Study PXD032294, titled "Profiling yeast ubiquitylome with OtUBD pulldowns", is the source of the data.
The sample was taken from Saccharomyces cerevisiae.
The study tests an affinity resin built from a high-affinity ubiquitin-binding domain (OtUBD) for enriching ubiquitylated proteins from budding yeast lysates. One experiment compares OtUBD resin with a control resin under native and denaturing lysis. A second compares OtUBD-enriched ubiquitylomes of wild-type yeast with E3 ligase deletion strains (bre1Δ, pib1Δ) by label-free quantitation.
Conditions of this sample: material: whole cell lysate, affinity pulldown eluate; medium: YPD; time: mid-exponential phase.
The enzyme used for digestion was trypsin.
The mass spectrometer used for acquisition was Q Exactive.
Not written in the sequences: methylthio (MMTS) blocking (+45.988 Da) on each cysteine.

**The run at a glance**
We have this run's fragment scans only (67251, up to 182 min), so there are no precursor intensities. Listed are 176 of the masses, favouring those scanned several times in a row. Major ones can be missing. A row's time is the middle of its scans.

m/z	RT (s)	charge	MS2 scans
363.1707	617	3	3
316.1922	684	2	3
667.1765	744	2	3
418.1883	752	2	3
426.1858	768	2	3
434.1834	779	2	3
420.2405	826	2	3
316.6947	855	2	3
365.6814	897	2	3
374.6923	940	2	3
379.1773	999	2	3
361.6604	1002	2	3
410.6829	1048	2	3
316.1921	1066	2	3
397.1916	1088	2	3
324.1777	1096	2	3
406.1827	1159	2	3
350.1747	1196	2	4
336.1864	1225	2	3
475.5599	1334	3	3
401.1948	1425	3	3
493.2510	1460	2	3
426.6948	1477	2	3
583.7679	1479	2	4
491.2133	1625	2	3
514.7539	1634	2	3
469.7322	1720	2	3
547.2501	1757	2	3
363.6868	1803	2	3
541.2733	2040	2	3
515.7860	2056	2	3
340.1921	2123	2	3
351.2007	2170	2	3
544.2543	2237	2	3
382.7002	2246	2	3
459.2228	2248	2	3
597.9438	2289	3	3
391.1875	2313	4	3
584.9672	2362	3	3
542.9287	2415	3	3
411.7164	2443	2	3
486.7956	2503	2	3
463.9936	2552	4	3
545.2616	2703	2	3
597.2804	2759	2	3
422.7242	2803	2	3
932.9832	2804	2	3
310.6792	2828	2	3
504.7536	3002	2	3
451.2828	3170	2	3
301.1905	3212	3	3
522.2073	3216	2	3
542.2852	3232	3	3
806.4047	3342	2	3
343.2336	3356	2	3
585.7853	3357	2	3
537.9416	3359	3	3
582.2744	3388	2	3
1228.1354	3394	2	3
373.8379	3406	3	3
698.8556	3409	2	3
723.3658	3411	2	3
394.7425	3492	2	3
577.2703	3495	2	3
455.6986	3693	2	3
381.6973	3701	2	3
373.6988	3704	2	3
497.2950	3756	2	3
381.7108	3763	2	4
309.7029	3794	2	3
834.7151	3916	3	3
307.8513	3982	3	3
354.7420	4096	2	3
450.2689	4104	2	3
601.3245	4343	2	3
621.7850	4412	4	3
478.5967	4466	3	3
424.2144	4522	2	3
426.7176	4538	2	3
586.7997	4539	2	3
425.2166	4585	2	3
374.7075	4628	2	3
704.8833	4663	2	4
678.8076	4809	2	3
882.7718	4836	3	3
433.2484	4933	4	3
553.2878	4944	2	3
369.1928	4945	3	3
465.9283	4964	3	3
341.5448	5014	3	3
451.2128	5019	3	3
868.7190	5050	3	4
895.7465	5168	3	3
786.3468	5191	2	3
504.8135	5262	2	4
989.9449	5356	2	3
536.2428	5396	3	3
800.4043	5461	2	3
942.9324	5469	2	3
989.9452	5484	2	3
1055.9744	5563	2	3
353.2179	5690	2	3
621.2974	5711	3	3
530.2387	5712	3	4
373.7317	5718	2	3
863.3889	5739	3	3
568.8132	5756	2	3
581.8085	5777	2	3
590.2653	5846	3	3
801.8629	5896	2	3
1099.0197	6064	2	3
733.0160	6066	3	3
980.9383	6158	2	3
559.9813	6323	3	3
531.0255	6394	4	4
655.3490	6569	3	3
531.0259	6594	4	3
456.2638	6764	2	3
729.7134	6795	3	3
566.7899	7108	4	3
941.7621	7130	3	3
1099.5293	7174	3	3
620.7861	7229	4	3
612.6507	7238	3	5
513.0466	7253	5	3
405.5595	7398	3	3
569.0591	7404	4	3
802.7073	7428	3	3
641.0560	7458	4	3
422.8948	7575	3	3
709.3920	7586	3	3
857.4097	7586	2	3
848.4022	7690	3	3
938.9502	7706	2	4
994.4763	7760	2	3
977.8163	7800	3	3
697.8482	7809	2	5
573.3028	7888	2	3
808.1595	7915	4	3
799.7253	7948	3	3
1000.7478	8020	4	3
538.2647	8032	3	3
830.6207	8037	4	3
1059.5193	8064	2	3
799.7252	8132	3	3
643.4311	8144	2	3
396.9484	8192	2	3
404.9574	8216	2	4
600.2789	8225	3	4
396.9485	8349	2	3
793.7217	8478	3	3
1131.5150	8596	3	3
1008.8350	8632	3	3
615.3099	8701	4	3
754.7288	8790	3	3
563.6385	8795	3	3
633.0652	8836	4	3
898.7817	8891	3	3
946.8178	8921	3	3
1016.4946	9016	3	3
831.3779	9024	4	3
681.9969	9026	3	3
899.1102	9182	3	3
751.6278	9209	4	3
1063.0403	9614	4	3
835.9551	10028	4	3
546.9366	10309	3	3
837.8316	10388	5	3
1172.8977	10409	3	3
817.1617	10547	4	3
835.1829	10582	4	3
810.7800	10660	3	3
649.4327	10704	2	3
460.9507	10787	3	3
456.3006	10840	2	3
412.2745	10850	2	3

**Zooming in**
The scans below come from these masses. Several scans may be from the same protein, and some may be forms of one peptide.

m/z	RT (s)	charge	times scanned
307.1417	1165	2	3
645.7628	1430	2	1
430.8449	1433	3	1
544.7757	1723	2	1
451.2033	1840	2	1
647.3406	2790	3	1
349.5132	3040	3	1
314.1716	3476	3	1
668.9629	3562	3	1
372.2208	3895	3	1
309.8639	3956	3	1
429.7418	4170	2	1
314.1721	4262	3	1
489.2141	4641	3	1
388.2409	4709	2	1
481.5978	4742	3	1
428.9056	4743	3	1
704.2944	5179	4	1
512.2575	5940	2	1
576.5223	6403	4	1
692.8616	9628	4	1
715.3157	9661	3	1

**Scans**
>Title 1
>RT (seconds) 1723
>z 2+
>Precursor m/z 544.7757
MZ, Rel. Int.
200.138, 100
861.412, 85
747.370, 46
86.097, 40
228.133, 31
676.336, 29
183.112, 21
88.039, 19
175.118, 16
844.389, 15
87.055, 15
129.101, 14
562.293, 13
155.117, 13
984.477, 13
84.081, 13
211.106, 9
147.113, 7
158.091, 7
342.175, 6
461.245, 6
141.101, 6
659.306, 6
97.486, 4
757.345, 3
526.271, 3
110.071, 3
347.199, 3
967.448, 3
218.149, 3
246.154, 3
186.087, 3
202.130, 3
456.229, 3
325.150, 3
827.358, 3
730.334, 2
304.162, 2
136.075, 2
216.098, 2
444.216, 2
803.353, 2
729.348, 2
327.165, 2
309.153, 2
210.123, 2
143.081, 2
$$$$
Assigned peaks: 86.10 imm L/I | 87.06 a1 | 158.09 y1-NH3 | 175.12 y1 | 186.09 int(NA) | 200.14 a2 | 210.12 b2-H2O | 211.11 b2-NH3 | 216.10 int(NT) | 228.13 b2 | 246.15 y2 | 325.15 b3-NH3 | 342.18 b3 | 347.20 y3 | 444.22 y4-NH3 | 461.25 y4 | 562.29 y5 | 659.31 y6-NH3 | 676.34 y6 | 747.37 y7 | 844.39 y8-NH3 | 861.41 y8
Candidate: NLNANTNTAR (confidence 99%)
Protein: Flavin carrier protein 2 (FLC2, P39719)

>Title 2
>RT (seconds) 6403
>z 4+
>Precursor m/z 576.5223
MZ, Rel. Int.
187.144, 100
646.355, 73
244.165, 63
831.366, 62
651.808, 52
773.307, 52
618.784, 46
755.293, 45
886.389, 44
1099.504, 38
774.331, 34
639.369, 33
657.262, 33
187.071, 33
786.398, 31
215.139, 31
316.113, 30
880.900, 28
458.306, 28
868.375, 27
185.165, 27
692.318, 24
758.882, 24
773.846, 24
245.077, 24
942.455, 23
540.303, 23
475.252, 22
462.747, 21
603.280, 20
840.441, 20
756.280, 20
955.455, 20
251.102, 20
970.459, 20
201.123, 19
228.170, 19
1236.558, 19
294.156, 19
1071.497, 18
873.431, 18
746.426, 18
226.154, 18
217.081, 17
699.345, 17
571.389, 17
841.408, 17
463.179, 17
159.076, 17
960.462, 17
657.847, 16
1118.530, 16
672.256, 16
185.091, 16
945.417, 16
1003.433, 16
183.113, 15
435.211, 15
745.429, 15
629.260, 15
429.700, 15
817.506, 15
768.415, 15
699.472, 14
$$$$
Assigned peaks: 228.17 b2 | 618.78 y9 2+ | 692.32 y10 2+ | 773.85 y11 2+ | 831.37 y12 2+ | 841.41 y6 | 880.90 y13 2+ | 945.42 y14 2+ | 970.46 y7 | 1099.50 y8 | 1236.56 y9
Candidate: VKADEVDYFHEEDRFFEK (confidence 99%)
Protein: Protein BCP1 (BCP1, Q06338)
Probable second peptide in the scan: LCSHANTLLPSYDGHPASFPK (4+, m/z 576.03): 244.17 y2 | 646.36 y6 | 672.26 b6 | 773.31 b7 | 886.39 b8 | 955.46 y9 | 1118.53 y10

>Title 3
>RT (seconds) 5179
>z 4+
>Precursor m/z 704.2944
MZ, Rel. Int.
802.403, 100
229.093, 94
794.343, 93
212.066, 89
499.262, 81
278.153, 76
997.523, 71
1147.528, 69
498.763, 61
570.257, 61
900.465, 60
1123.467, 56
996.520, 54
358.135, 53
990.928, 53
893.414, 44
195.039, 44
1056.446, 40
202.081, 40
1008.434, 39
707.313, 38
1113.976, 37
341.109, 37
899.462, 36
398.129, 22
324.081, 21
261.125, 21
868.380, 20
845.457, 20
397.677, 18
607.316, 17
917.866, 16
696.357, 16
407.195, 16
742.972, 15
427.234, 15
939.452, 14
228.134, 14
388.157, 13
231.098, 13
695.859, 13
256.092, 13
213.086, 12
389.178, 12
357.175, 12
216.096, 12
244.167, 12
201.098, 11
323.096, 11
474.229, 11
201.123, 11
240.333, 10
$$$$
Assigned peaks: 201.10 a2 | 202.08 int(SN) | 212.07 b2-NH3 | 229.09 b2 | 261.13 y2-NH3 | 278.15 y2 | 341.11 b3-NH3 | 358.14 b3 | 388.16 int(SHY) | 389.18 y3-H2O | 397.68 y6 2+ | 398.13 b4-NH3 | 407.20 y3 | 499.26 int(RNDL) | 570.26 y4 | 707.31 y5 | 794.34 y6 | 868.38 y14 2+ | 893.41 y7 | 990.93 y16 2+ | 1008.43 y8 | 1056.45 y17 2+ | 1123.47 y9
Candidate: NNEGSSNMNMNRNDLDDVSHYEMK (confidence 99%)
Protein: High-affinity glutamine permease (GNP1, P48813)

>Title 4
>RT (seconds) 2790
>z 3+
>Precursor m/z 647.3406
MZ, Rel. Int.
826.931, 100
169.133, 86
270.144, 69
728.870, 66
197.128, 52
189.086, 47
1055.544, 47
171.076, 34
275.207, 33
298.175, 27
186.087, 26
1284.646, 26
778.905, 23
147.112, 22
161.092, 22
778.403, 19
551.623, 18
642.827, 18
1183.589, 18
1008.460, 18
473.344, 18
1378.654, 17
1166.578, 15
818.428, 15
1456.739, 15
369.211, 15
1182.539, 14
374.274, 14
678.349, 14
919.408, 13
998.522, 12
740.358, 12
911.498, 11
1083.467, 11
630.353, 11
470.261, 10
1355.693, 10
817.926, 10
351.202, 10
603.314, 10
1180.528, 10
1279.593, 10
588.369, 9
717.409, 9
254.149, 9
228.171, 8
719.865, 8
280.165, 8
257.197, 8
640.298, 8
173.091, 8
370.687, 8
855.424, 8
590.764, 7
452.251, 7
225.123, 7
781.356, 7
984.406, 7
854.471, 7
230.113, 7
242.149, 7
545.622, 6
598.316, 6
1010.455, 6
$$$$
Assigned peaks: 147.11 y1 | 161.09 a2 | 169.13 int(VP-CO) | 171.08 b2-H2O | 173.09 int(TA) | 186.09 int(QG) | 189.09 b2 | 197.13 int(VP) | 228.17 int(VK) | 230.11 int(TQ) | 257.20 y2-H2O | 270.14 b3-H2O | 275.21 y2 | 280.17 int(PVT-H2O) | 298.18 int(PVT) | 369.21 int(PVTA) | 374.27 y3 | 470.26 int(PVTAT) | 473.34 y4 | 551.62 y16 3+ | 588.37 y5 | 598.32 int(PVTATQ) | 642.83 y12 2+ | 678.35 y13 2+ | 717.41 y6 | 719.87 y14-H2O 2+ | 728.87 y14 2+ | 778.40 y15 2+ | 778.91 y15 2+ 13C | 817.93 y16-H2O 2+ | 818.43 y16-H2O 2+ 13C | 826.93 y16 2+ | 854.47 y7 | 911.50 y8 | 998.52 y9 | 1055.54 y10 | 1166.58 y11-NH3 | 1284.65 y12 | 1355.69 y13 | 1456.74 y14
Candidate: TSVPVTATQGSGHEDVVKK (confidence 99%)
Protein: Uncharacterized protein YHR097C (YHR097C, P38809)

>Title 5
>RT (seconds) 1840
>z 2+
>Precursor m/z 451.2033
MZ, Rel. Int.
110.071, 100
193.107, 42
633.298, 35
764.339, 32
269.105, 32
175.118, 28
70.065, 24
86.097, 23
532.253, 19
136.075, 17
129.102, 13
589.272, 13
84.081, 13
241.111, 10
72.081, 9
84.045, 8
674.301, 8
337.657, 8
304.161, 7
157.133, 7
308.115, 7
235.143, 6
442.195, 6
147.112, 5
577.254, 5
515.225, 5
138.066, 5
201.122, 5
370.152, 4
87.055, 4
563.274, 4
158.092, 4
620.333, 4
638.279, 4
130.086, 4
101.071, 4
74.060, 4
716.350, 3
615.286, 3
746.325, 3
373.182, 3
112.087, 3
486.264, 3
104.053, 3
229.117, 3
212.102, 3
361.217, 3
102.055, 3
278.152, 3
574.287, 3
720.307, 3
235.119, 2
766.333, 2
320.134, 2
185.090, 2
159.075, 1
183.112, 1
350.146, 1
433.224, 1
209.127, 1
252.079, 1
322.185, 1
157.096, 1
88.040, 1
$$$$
Assigned peaks: 70.07 imm P | 74.06 imm T | 84.05 imm E-H2O | 102.06 imm E | 104.05 imm M | 110.07 imm H | 112.09 imm R-NH3 | 158.09 y1-NH3 | 175.12 y1 | 241.11 a2 | 269.11 b2 | 304.16 y2 | 370.15 b3 | 442.20 precursor-H2O 2+ | 515.23 y4-NH3 | 532.25 y4 | 615.29 y5-H2O | 633.30 y5 | 746.33 y6-H2O | 764.34 y6
Candidate: HMTPMER (confidence 99%)
Protein: Chitin synthase 1 (CHS1, P08004)

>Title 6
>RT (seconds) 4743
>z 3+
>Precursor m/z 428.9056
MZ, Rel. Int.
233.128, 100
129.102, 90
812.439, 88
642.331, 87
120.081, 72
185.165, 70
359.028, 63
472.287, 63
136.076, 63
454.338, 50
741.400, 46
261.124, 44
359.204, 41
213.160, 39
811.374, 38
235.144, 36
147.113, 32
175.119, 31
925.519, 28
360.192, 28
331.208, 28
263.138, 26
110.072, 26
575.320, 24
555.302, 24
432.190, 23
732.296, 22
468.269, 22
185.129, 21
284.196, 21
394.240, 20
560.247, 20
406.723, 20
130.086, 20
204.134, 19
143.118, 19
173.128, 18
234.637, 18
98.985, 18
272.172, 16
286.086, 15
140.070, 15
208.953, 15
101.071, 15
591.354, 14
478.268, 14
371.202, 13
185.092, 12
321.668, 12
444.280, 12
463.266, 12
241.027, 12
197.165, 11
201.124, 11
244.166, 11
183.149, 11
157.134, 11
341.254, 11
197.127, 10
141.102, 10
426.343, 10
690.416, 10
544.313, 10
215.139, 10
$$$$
Assigned peaks: 110.07 imm H | 136.08 imm Y | 175.12 y1 | 233.13 a2 | 234.64 y4 2+ | 261.12 b2 | 284.20 int(VIA) | 321.67 y6 2+ | 331.21 y3 | 360.19 b3 | 371.20 y7 2+ | 406.72 y8 2+ | 463.27 y9 2+ | 468.27 y4 | 544.31 b5 | 555.30 y5 | 642.33 y6 | 741.40 y7 | 812.44 y8 | 925.52 y9
Candidate: PYVIAVSSHGVR (confidence 99%)
Protein: High-affinity glutamine permease (GNP1, P48813)

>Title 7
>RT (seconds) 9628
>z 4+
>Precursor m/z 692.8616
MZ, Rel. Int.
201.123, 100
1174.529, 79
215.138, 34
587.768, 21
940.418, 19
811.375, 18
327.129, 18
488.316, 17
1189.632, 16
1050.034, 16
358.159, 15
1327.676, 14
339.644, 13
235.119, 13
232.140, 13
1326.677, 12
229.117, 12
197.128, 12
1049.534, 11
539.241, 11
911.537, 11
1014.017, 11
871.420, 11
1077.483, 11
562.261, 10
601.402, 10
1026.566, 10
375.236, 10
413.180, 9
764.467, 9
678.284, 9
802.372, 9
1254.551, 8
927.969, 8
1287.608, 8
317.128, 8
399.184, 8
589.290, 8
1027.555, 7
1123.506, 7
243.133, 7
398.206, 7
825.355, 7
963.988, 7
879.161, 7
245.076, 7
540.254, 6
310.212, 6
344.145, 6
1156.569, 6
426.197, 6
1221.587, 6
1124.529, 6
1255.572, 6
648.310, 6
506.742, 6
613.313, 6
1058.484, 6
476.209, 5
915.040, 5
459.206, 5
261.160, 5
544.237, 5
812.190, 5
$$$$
Assigned peaks: 197.13 b2-H2O | 215.14 b2 | 310.21 b3-H2O | 344.15 int(EDV) | 358.16 int(LED) | 375.24 y3 | 459.21 int(TLED) | 488.32 y4 | 601.40 y5 | 764.47 y6 | 871.42 y14 2+ | 911.54 y7 | 927.97 y15 2+ | 1014.02 y17 2+ | 1026.57 y8 | 1027.56 b10 | 1049.53 y18 2+ | 1050.03 y18 2+ 13C | 1156.57 y20 2+ | 1189.63 y9 | 1326.68 y10 | 1327.68 y10 13C
Candidate: ITLEDVATALGDDKHYDFYIIVTR (confidence 99%)
Protein: Protein BCP1 (BCP1, Q06338)

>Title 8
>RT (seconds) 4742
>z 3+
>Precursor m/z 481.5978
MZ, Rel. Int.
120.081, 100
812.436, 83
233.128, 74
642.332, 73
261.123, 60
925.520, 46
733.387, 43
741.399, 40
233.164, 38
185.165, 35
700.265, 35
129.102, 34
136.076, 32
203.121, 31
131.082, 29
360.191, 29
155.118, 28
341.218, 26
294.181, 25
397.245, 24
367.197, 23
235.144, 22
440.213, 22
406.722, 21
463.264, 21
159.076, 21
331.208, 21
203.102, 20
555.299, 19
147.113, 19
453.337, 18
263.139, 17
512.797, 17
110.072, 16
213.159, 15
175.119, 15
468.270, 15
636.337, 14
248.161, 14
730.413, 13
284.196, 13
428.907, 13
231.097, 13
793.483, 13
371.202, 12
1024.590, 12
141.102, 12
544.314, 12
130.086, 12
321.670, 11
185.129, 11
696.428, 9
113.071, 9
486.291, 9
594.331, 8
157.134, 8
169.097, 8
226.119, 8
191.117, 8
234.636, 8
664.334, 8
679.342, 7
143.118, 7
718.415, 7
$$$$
Relative to scan 6, this peptide measures about 158.08 Da heavier. Shared peaks include scan 6's y6, y6 2+, y7, y7 2+, y8, y8 2+, y9 and y9 2+.
Assigned peaks: 110.07 imm H | 131.08 a2 | 136.08 imm Y | 159.08 b2 | 175.12 y1 | 234.64 y4 2+ | 284.20 int(VIA) | 321.67 y6 2+ | 331.21 y3 | 360.19 int(PYV) | 371.20 y7 2+ | 406.72 y8 2+ | 428.91 y12 3+ | 463.26 y9 2+ | 468.27 y4 | 512.80 y10 2+ | 544.31 int(PYVIA) | 555.30 y5 | 594.33 y11 2+ | 642.33 y6 | 741.40 y7 | 812.44 y8 | 925.52 y9 | 1024.59 y10
Candidate: ASPYVIAVSSHGVR (confidence 99%)
Protein: High-affinity glutamine permease (GNP1, P48813)

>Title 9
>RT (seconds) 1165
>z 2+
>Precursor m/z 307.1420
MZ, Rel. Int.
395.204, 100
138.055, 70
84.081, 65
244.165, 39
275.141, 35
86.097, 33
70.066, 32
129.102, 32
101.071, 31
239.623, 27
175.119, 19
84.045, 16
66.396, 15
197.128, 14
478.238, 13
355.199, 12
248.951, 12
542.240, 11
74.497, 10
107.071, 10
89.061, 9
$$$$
Assigned peaks: none made
Candidate: no reliable match

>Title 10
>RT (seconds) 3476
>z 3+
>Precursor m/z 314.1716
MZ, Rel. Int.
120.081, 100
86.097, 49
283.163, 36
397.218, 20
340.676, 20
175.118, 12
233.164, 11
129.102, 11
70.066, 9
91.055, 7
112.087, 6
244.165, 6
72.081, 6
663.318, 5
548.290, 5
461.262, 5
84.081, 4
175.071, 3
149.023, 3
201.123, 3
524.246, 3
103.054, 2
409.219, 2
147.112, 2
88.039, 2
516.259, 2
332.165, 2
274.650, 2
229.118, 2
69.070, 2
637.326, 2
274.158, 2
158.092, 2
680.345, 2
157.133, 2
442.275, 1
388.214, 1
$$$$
Assigned peaks: 86.10 imm L/I | 88.04 imm D | 112.09 imm R-NH3 | 120.08 imm F | 158.09 y1-NH3 | 175.12 y1 | 201.12 int(ID-CO) | 229.12 int(ID) | 233.16 a2 | 274.16 y4-H2O 2+ | 274.65 y4-NH3 2+ | 283.16 y4 2+ | 332.17 y5-NH3 2+ | 340.68 y5 2+ | 388.21 y6-H2O 2+ | 397.22 y6 2+ | 461.26 y3-NH3 | 548.29 y4-NH3 | 663.32 y5-NH3 | 680.35 y5
Candidate: FIDSFRR (confidence 99%)
Protein: High-affinity glutamine permease (GNP1, P48813)

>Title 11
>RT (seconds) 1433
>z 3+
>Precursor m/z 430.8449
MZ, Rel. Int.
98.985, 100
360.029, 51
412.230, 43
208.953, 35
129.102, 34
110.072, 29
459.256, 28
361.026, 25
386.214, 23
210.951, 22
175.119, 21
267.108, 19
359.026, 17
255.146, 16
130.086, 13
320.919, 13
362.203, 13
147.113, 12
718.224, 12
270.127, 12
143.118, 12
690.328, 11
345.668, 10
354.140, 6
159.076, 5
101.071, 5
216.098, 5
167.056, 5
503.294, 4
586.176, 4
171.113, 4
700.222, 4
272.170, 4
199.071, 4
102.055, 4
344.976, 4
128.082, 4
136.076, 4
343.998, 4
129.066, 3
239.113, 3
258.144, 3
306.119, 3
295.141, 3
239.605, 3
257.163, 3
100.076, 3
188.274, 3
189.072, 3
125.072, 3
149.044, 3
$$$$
Assigned peaks: 101.07 imm Q | 102.06 imm E | 110.07 imm H | 129.10 y1-H2O | 130.09 y1-NH3 | 147.11 y1 | 239.11 a2 | 258.14 y2-NH3 | 267.11 b2 | 354.14 b3 | 362.20 y3 | 459.26 y4 | 586.18 b5-H2O | 700.22 b6-H2O | 718.22 b6
Candidate: HESCTNNPSQK (confidence 99%)
Protein: General negative regulator of transcription subunit 3 (NOT3, P06102)

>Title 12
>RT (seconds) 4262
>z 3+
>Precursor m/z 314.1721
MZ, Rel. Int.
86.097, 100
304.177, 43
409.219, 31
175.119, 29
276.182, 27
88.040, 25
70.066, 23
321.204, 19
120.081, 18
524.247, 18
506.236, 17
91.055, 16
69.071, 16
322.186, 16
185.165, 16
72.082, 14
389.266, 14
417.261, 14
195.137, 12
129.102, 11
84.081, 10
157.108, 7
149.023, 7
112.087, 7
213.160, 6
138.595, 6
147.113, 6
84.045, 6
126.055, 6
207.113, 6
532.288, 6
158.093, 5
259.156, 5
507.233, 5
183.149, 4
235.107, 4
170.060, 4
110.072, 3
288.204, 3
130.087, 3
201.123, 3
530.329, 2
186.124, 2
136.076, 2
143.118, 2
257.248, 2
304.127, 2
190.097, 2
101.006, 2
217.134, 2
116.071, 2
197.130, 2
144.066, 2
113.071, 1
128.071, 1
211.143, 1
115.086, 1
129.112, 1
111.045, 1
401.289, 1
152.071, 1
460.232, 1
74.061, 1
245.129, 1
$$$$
Assigned peaks: 86.10 imm L/I | 88.04 imm D | 112.09 imm R-NH3 | 120.08 imm F | 129.11 a1 | 157.11 y1-H2O | 158.09 y1-NH3 | 175.12 y1 | 207.11 int(SF-CO) | 235.11 int(SF) | 276.18 a2 | 304.18 b2 | 322.19 y2 | 389.27 a3 | 409.22 y3 | 417.26 b3 | 506.24 y4-H2O | 524.25 y4 | 532.29 b4
Candidate: RFIDSFR (confidence 99%)
Protein: High-affinity glutamine permease (GNP1, P48813)

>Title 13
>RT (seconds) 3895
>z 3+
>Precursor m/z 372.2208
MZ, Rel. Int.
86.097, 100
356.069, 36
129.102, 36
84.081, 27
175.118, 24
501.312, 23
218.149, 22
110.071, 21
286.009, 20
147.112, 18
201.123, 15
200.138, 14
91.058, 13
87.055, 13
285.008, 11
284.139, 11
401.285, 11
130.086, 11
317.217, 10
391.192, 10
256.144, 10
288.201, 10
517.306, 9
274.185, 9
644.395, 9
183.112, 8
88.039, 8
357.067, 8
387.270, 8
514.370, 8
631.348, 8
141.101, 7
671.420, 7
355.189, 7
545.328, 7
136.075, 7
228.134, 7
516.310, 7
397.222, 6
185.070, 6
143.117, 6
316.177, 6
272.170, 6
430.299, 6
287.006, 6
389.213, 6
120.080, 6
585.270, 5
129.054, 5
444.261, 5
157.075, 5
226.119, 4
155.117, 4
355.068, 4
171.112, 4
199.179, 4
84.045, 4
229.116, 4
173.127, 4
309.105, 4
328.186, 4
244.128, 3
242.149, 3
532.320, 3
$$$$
Assigned peaks: 84.08 imm K-NH3 | 86.10 imm L/I | 87.06 a1 | 88.04 imm D | 129.10 y1-H2O | 130.09 y1-NH3 | 147.11 y1 | 200.14 a2 | 201.12 y2-NH3 | 218.15 y2 | 228.13 b2 | 317.22 y3 | 328.19 int(VDL) | 430.30 y4 | 444.26 y8 2+ | 545.33 y5 | 644.40 y6
Candidate: NLDKVDLVAK (confidence 99%)
Protein: Mitochondrial inner membrane m-AAA protease component YTA10 (AFG3, P39925)

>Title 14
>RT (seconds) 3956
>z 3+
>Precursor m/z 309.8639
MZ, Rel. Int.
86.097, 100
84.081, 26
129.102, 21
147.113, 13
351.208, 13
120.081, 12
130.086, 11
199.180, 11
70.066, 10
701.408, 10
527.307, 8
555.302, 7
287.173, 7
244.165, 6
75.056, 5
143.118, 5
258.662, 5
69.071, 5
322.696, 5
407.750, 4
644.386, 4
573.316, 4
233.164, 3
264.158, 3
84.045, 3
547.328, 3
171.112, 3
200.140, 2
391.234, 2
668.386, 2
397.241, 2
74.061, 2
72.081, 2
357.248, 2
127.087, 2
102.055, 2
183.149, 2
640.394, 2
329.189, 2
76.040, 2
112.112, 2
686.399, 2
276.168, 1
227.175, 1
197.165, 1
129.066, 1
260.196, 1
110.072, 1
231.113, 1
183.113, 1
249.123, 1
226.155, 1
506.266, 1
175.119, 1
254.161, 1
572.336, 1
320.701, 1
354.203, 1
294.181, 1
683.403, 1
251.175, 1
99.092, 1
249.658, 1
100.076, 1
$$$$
Assigned peaks: 70.07 imm P | 74.06 y1 2+ | 84.08 imm K-NH3 | 86.10 imm L/I | 120.08 imm F | 129.10 y1-H2O | 130.09 y1-NH3 | 143.12 int(LG-CO) | 147.11 y1 | 171.11 int(LG) | 199.18 a2 | 227.18 b2 | 254.16 int(PR) | 276.17 y2-H2O | 294.18 y2 | 322.70 y5 2+ | 351.21 y6 2+ | 391.23 y3 | 407.75 y7 2+ | 547.33 y4 | 644.39 y5 | 701.41 y6
Candidate: LLGPRPFK (confidence 99%)
Protein: Mitochondrial inner membrane m-AAA protease component YTA10 (AFG3, P39925)

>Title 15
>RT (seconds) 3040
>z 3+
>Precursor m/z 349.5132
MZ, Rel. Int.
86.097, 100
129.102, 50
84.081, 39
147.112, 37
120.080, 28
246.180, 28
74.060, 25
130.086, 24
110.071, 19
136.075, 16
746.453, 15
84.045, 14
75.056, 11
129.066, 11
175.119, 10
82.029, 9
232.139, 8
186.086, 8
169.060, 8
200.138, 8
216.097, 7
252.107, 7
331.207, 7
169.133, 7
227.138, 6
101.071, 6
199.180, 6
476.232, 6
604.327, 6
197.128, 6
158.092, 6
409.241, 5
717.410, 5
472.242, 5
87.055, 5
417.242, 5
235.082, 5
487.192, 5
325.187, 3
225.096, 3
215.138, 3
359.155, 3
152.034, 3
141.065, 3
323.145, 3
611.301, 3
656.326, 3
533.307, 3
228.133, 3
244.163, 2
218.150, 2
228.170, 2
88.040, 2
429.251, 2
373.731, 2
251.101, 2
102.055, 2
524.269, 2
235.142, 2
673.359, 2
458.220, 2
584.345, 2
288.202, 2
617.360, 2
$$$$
Assigned peaks: 74.06 y1 2+ | 84.08 imm K-NH3 | 86.10 imm L/I | 87.06 imm N | 88.04 imm D | 110.07 imm H | 129.10 y1-H2O | 130.09 y1-NH3 | 136.08 imm Y | 147.11 y1 | 158.09 a2 | 169.06 b2-NH3 | 186.09 b2 | 228.17 y2-H2O | 246.18 y2 | 252.11 int(NH) | 323.15 b3 | 409.24 y3 | 524.27 y4 | 611.30 y5
Candidate: ANHLSDYVK (confidence 99%)
Protein: Protein BCP1 (BCP1, Q06338)

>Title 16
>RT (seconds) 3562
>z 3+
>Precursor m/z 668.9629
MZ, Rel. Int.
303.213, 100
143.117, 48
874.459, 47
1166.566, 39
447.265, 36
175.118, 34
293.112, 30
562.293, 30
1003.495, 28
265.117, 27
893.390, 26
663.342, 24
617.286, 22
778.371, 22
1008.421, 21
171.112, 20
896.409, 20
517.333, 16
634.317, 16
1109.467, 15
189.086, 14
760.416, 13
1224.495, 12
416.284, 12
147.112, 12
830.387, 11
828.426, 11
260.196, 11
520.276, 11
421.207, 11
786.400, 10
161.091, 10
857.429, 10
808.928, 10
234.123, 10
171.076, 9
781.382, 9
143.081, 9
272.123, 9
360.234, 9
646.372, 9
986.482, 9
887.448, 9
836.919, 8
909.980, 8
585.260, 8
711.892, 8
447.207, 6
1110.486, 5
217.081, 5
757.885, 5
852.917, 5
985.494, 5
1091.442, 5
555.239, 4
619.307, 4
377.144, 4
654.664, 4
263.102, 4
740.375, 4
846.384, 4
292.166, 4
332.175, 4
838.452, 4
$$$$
Assigned peaks: 175.12 y1 | 189.09 int(DT-CO) | 217.08 int(DT) | 263.10 int(FD) | 265.12 int(YE-CO) | 292.17 b2 | 293.11 int(YE) | 303.21 y2 | 332.18 y6 2+ | 360.23 y3 | 377.14 int(NFD) | 421.21 b3 | 447.21 y8 2+ | 447.27 y4 | 520.28 b4 | 555.24 y10 2+ | 562.29 y5 | 617.29 b5-NH3 | 634.32 b5 | 663.34 y6 | 778.37 y7 | 781.38 b6 | 893.39 y8 | 896.41 b7 | 1008.42 y9 | 1091.44 y10-H2O | 1109.47 y10 | 1224.50 y11
Candidate: KYEVNFDTDDDTDSGKR (confidence 99%)
Protein: Protein BCP1 (BCP1, Q06338)

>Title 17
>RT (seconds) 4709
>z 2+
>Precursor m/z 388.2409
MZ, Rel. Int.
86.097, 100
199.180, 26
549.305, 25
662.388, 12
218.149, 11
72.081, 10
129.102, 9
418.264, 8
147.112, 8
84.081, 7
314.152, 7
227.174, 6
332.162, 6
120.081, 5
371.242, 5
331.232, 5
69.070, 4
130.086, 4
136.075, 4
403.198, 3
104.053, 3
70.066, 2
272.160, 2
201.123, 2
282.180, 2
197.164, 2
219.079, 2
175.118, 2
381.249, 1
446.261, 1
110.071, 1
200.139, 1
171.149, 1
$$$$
Assigned peaks: 84.08 imm K-NH3 | 86.10 imm L/I | 104.05 imm M | 129.10 y1-H2O | 130.09 y1-NH3 | 147.11 y1 | 199.18 a2 | 200.14 y2-H2O | 201.12 y2-NH3 | 218.15 y2 | 219.08 int(MS) | 227.17 b2 | 272.16 int(SLA) | 314.15 int(LMS-H2O) | 331.23 y3 | 332.16 int(LMS) | 403.20 int(MSLA) | 418.26 y4 | 549.31 y5 | 662.39 y6
Candidate: ILMSLAK (confidence 99%)
Protein: High-affinity glutamine permease (GNP1, P48813)

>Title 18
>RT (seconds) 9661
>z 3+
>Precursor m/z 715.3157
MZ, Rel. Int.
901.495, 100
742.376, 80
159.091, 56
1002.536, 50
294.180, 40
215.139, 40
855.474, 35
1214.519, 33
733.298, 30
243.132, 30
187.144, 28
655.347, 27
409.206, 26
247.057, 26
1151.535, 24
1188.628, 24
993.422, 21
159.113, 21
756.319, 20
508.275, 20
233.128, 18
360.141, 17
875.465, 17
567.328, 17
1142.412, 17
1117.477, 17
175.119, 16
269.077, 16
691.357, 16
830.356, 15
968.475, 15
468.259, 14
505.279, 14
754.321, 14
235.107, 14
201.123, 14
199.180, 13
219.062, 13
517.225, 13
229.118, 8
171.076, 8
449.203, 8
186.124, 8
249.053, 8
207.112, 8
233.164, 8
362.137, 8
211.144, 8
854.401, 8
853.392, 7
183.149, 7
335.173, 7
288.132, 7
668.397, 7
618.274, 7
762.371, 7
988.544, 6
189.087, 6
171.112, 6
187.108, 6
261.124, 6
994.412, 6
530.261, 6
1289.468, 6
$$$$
Assigned peaks: 189.09 a2 | 294.18 y2 | 409.21 y3 | 449.20 int(SFVD) | 508.28 y4 | 618.27 b6 | 655.35 y5 | 733.30 b7 | 742.38 y6 | 830.36 b8 | 855.47 y7 | 993.42 b9 | 1002.54 y8 | 1142.41 b10 | 1151.54 y9 | 1289.47 b11
Candidate: TDGKESDPYCFLSFVDFK (confidence 99%)
Protein: Protein BCP1 (BCP1, Q06338)
Probable second peptide in the scan: LEWTPLWAVMGK (2+, m/z 715.88): 243.13 b2 | 335.17 y3 | 505.28 y5 | 530.26 b4 | 691.36 y6 | 901.50 y8 | 1188.63 y10

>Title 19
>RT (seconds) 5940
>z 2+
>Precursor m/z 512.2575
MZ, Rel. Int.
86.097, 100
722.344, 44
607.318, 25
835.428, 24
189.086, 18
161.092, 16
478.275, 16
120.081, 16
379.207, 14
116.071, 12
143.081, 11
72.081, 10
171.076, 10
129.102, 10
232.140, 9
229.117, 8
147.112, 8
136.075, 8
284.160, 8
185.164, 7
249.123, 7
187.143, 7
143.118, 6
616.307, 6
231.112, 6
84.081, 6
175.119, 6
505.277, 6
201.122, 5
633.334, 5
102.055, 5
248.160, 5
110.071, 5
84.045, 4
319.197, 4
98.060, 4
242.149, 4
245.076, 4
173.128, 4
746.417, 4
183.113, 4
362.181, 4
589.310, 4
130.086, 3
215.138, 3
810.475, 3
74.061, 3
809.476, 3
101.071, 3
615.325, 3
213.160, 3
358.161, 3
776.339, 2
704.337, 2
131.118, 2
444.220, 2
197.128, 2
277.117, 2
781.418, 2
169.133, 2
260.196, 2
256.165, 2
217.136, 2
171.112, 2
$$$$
Assigned peaks: 72.08 imm V | 74.06 imm T | 84.05 imm E-H2O | 86.10 imm L/I | 102.06 imm E | 120.08 imm F | 161.09 a2 | 171.08 b2-H2O | 175.12 y1 | 187.14 int(TL-CO) | 189.09 b2 | 197.13 int(TL-H2O) | 201.12 int(LD-CO) | 215.14 int(TL) | 229.12 int(LD) | 232.14 y2 | 245.08 int(DE) | 284.16 b3-H2O | 358.16 int(LDE) | 362.18 y3-NH3 | 379.21 y3 | 478.28 y4 | 589.31 y5-H2O | 607.32 y5 | 704.34 y6-H2O | 722.34 y6 | 835.43 y7
Candidate: STLDEVFGR (confidence 99%)
Protein: Uncharacterized protein YHR097C (YHR097C, P38809)

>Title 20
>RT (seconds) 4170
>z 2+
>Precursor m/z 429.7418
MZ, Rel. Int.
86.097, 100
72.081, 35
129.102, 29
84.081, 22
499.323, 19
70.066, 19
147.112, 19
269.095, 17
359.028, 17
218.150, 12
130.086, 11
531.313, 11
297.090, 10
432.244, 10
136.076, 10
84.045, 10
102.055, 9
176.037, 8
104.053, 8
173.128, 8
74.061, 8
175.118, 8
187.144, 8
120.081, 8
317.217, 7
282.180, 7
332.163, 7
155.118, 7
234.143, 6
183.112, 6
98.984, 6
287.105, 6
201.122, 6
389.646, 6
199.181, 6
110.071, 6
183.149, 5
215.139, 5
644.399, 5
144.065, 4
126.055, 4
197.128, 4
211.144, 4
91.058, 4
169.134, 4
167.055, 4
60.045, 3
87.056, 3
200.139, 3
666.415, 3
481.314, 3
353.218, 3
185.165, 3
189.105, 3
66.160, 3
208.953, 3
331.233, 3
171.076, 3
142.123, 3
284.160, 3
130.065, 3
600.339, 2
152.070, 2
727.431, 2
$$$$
Assigned peaks: none made
Candidate: unassigned

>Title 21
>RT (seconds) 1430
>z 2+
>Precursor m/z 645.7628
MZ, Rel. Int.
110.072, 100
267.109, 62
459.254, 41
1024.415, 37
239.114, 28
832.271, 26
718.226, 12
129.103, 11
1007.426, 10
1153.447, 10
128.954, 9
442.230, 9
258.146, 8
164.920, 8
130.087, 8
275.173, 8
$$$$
The same neutral mass as scan 11, at another charge and at about the same time. Recurring here: scan 11's b2, b6 and y4.
Assigned peaks: 110.07 imm H | 129.10 y1-H2O | 130.09 y1-NH3 | 239.11 a2 | 258.15 y2-NH3 | 267.11 b2 | 275.17 y2 | 442.23 y4-NH3 | 459.25 y4 | 718.23 b6 | 832.27 b7 | 1024.42 y9 | 1153.45 y10
Candidate: HESCTNNPSQK (confidence 99%)
Protein: General negative regulator of transcription subunit 3 (NOT3, P06102)

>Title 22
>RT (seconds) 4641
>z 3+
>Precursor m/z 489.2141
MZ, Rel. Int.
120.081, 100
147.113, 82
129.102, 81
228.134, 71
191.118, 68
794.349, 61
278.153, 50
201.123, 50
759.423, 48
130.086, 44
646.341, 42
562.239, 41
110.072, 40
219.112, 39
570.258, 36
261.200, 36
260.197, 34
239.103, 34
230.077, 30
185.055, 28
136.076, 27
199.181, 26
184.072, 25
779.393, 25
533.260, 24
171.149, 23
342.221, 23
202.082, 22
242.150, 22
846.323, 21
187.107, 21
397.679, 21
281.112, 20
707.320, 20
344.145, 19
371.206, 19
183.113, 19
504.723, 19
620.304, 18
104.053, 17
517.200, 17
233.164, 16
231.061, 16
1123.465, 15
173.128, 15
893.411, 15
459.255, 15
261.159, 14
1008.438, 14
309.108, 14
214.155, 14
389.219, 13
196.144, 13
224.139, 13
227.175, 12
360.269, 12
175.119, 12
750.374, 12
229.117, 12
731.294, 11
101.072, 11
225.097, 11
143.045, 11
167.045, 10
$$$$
Compared with scan 3, this peptide measures about 1348.53 Da lighter. The peaks in common include that scan's y2, y4, y5, y6, y6 2+, y7, y8 and y9.
Assigned peaks: 104.05 imm M | 110.07 imm H | 129.10 y1-H2O | 130.09 y1-NH3 | 136.08 imm Y | 147.11 y1 | 202.08 a2 | 230.08 b2 | 278.15 y2 | 344.15 int(DLD) | 397.68 y6 2+ | 504.72 y8 2+ | 517.20 int(SHYE) | 562.24 y9 2+ | 570.26 y4 | 707.32 y5 | 794.35 y6 | 893.41 y7 | 1008.44 y8 | 1123.47 y9
Candidate: NDLDDVSHYEMK (confidence 99%)
Protein: High-affinity glutamine permease (GNP1, P48813)

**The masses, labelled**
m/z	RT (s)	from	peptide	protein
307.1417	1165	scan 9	unknown	-
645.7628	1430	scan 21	HESCTNNPSQK	NOT3
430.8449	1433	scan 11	HESCTNNPSQK	NOT3
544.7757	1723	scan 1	NLNANTNTAR	FLC2
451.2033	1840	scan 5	HMTPMER	CHS1
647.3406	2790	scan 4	TSVPVTATQGSGHEDVVKK	YHR097C
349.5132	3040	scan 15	ANHLSDYVK	BCP1
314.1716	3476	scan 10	FIDSFRR	GNP1
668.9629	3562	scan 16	KYEVNFDTDDDTDSGKR	BCP1
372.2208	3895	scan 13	NLDKVDLVAK	AFG3
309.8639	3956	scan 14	LLGPRPFK	AFG3
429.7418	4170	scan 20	unknown	-
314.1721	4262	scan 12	RFIDSFR	GNP1
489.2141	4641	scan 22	NDLDDVSHYEMK	GNP1
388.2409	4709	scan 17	ILMSLAK	GNP1
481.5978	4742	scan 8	ASPYVIAVSSHGVR	GNP1
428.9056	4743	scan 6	PYVIAVSSHGVR	GNP1
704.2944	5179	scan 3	NNEGSSNMNMNRNDLDDVSHYEMK	GNP1
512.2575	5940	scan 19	STLDEVFGR	YHR097C
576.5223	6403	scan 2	VKADEVDYFHEEDRFFEK	BCP1
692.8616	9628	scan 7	ITLEDVATALGDDKHYDFYIIVTR	BCP1
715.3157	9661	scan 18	TDGKESDPYCFLSFVDFK	BCP1

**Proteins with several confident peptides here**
- Scans 2, 7, 15, 16 and 18: 5 peptides of Protein BCP1 (BCP1, Q06338). These scans cover residues 102-128, 174-214 and 226-243 of its 283 residues.
- Scans 3, 6, 8, 10, 12, 17 and 22: 7 peptides of High-affinity glutamine permease (GNP1, P48813). These scans cover residues 11-34, 79-86, 418-431 and 459-465 of its 663 residues.
- Scans 4 and 19: 2 peptides of Uncharacterized protein YHR097C (YHR097C, P38809). These scans cover residues 188-196 and 328-346 of its 366 residues.
- Scans 13 and 14: 2 peptides of Mitochondrial inner membrane m-AAA protease component YTA10 (AFG3, P39925). These scans cover residues 703-712 and 728-735 of its 761 residues.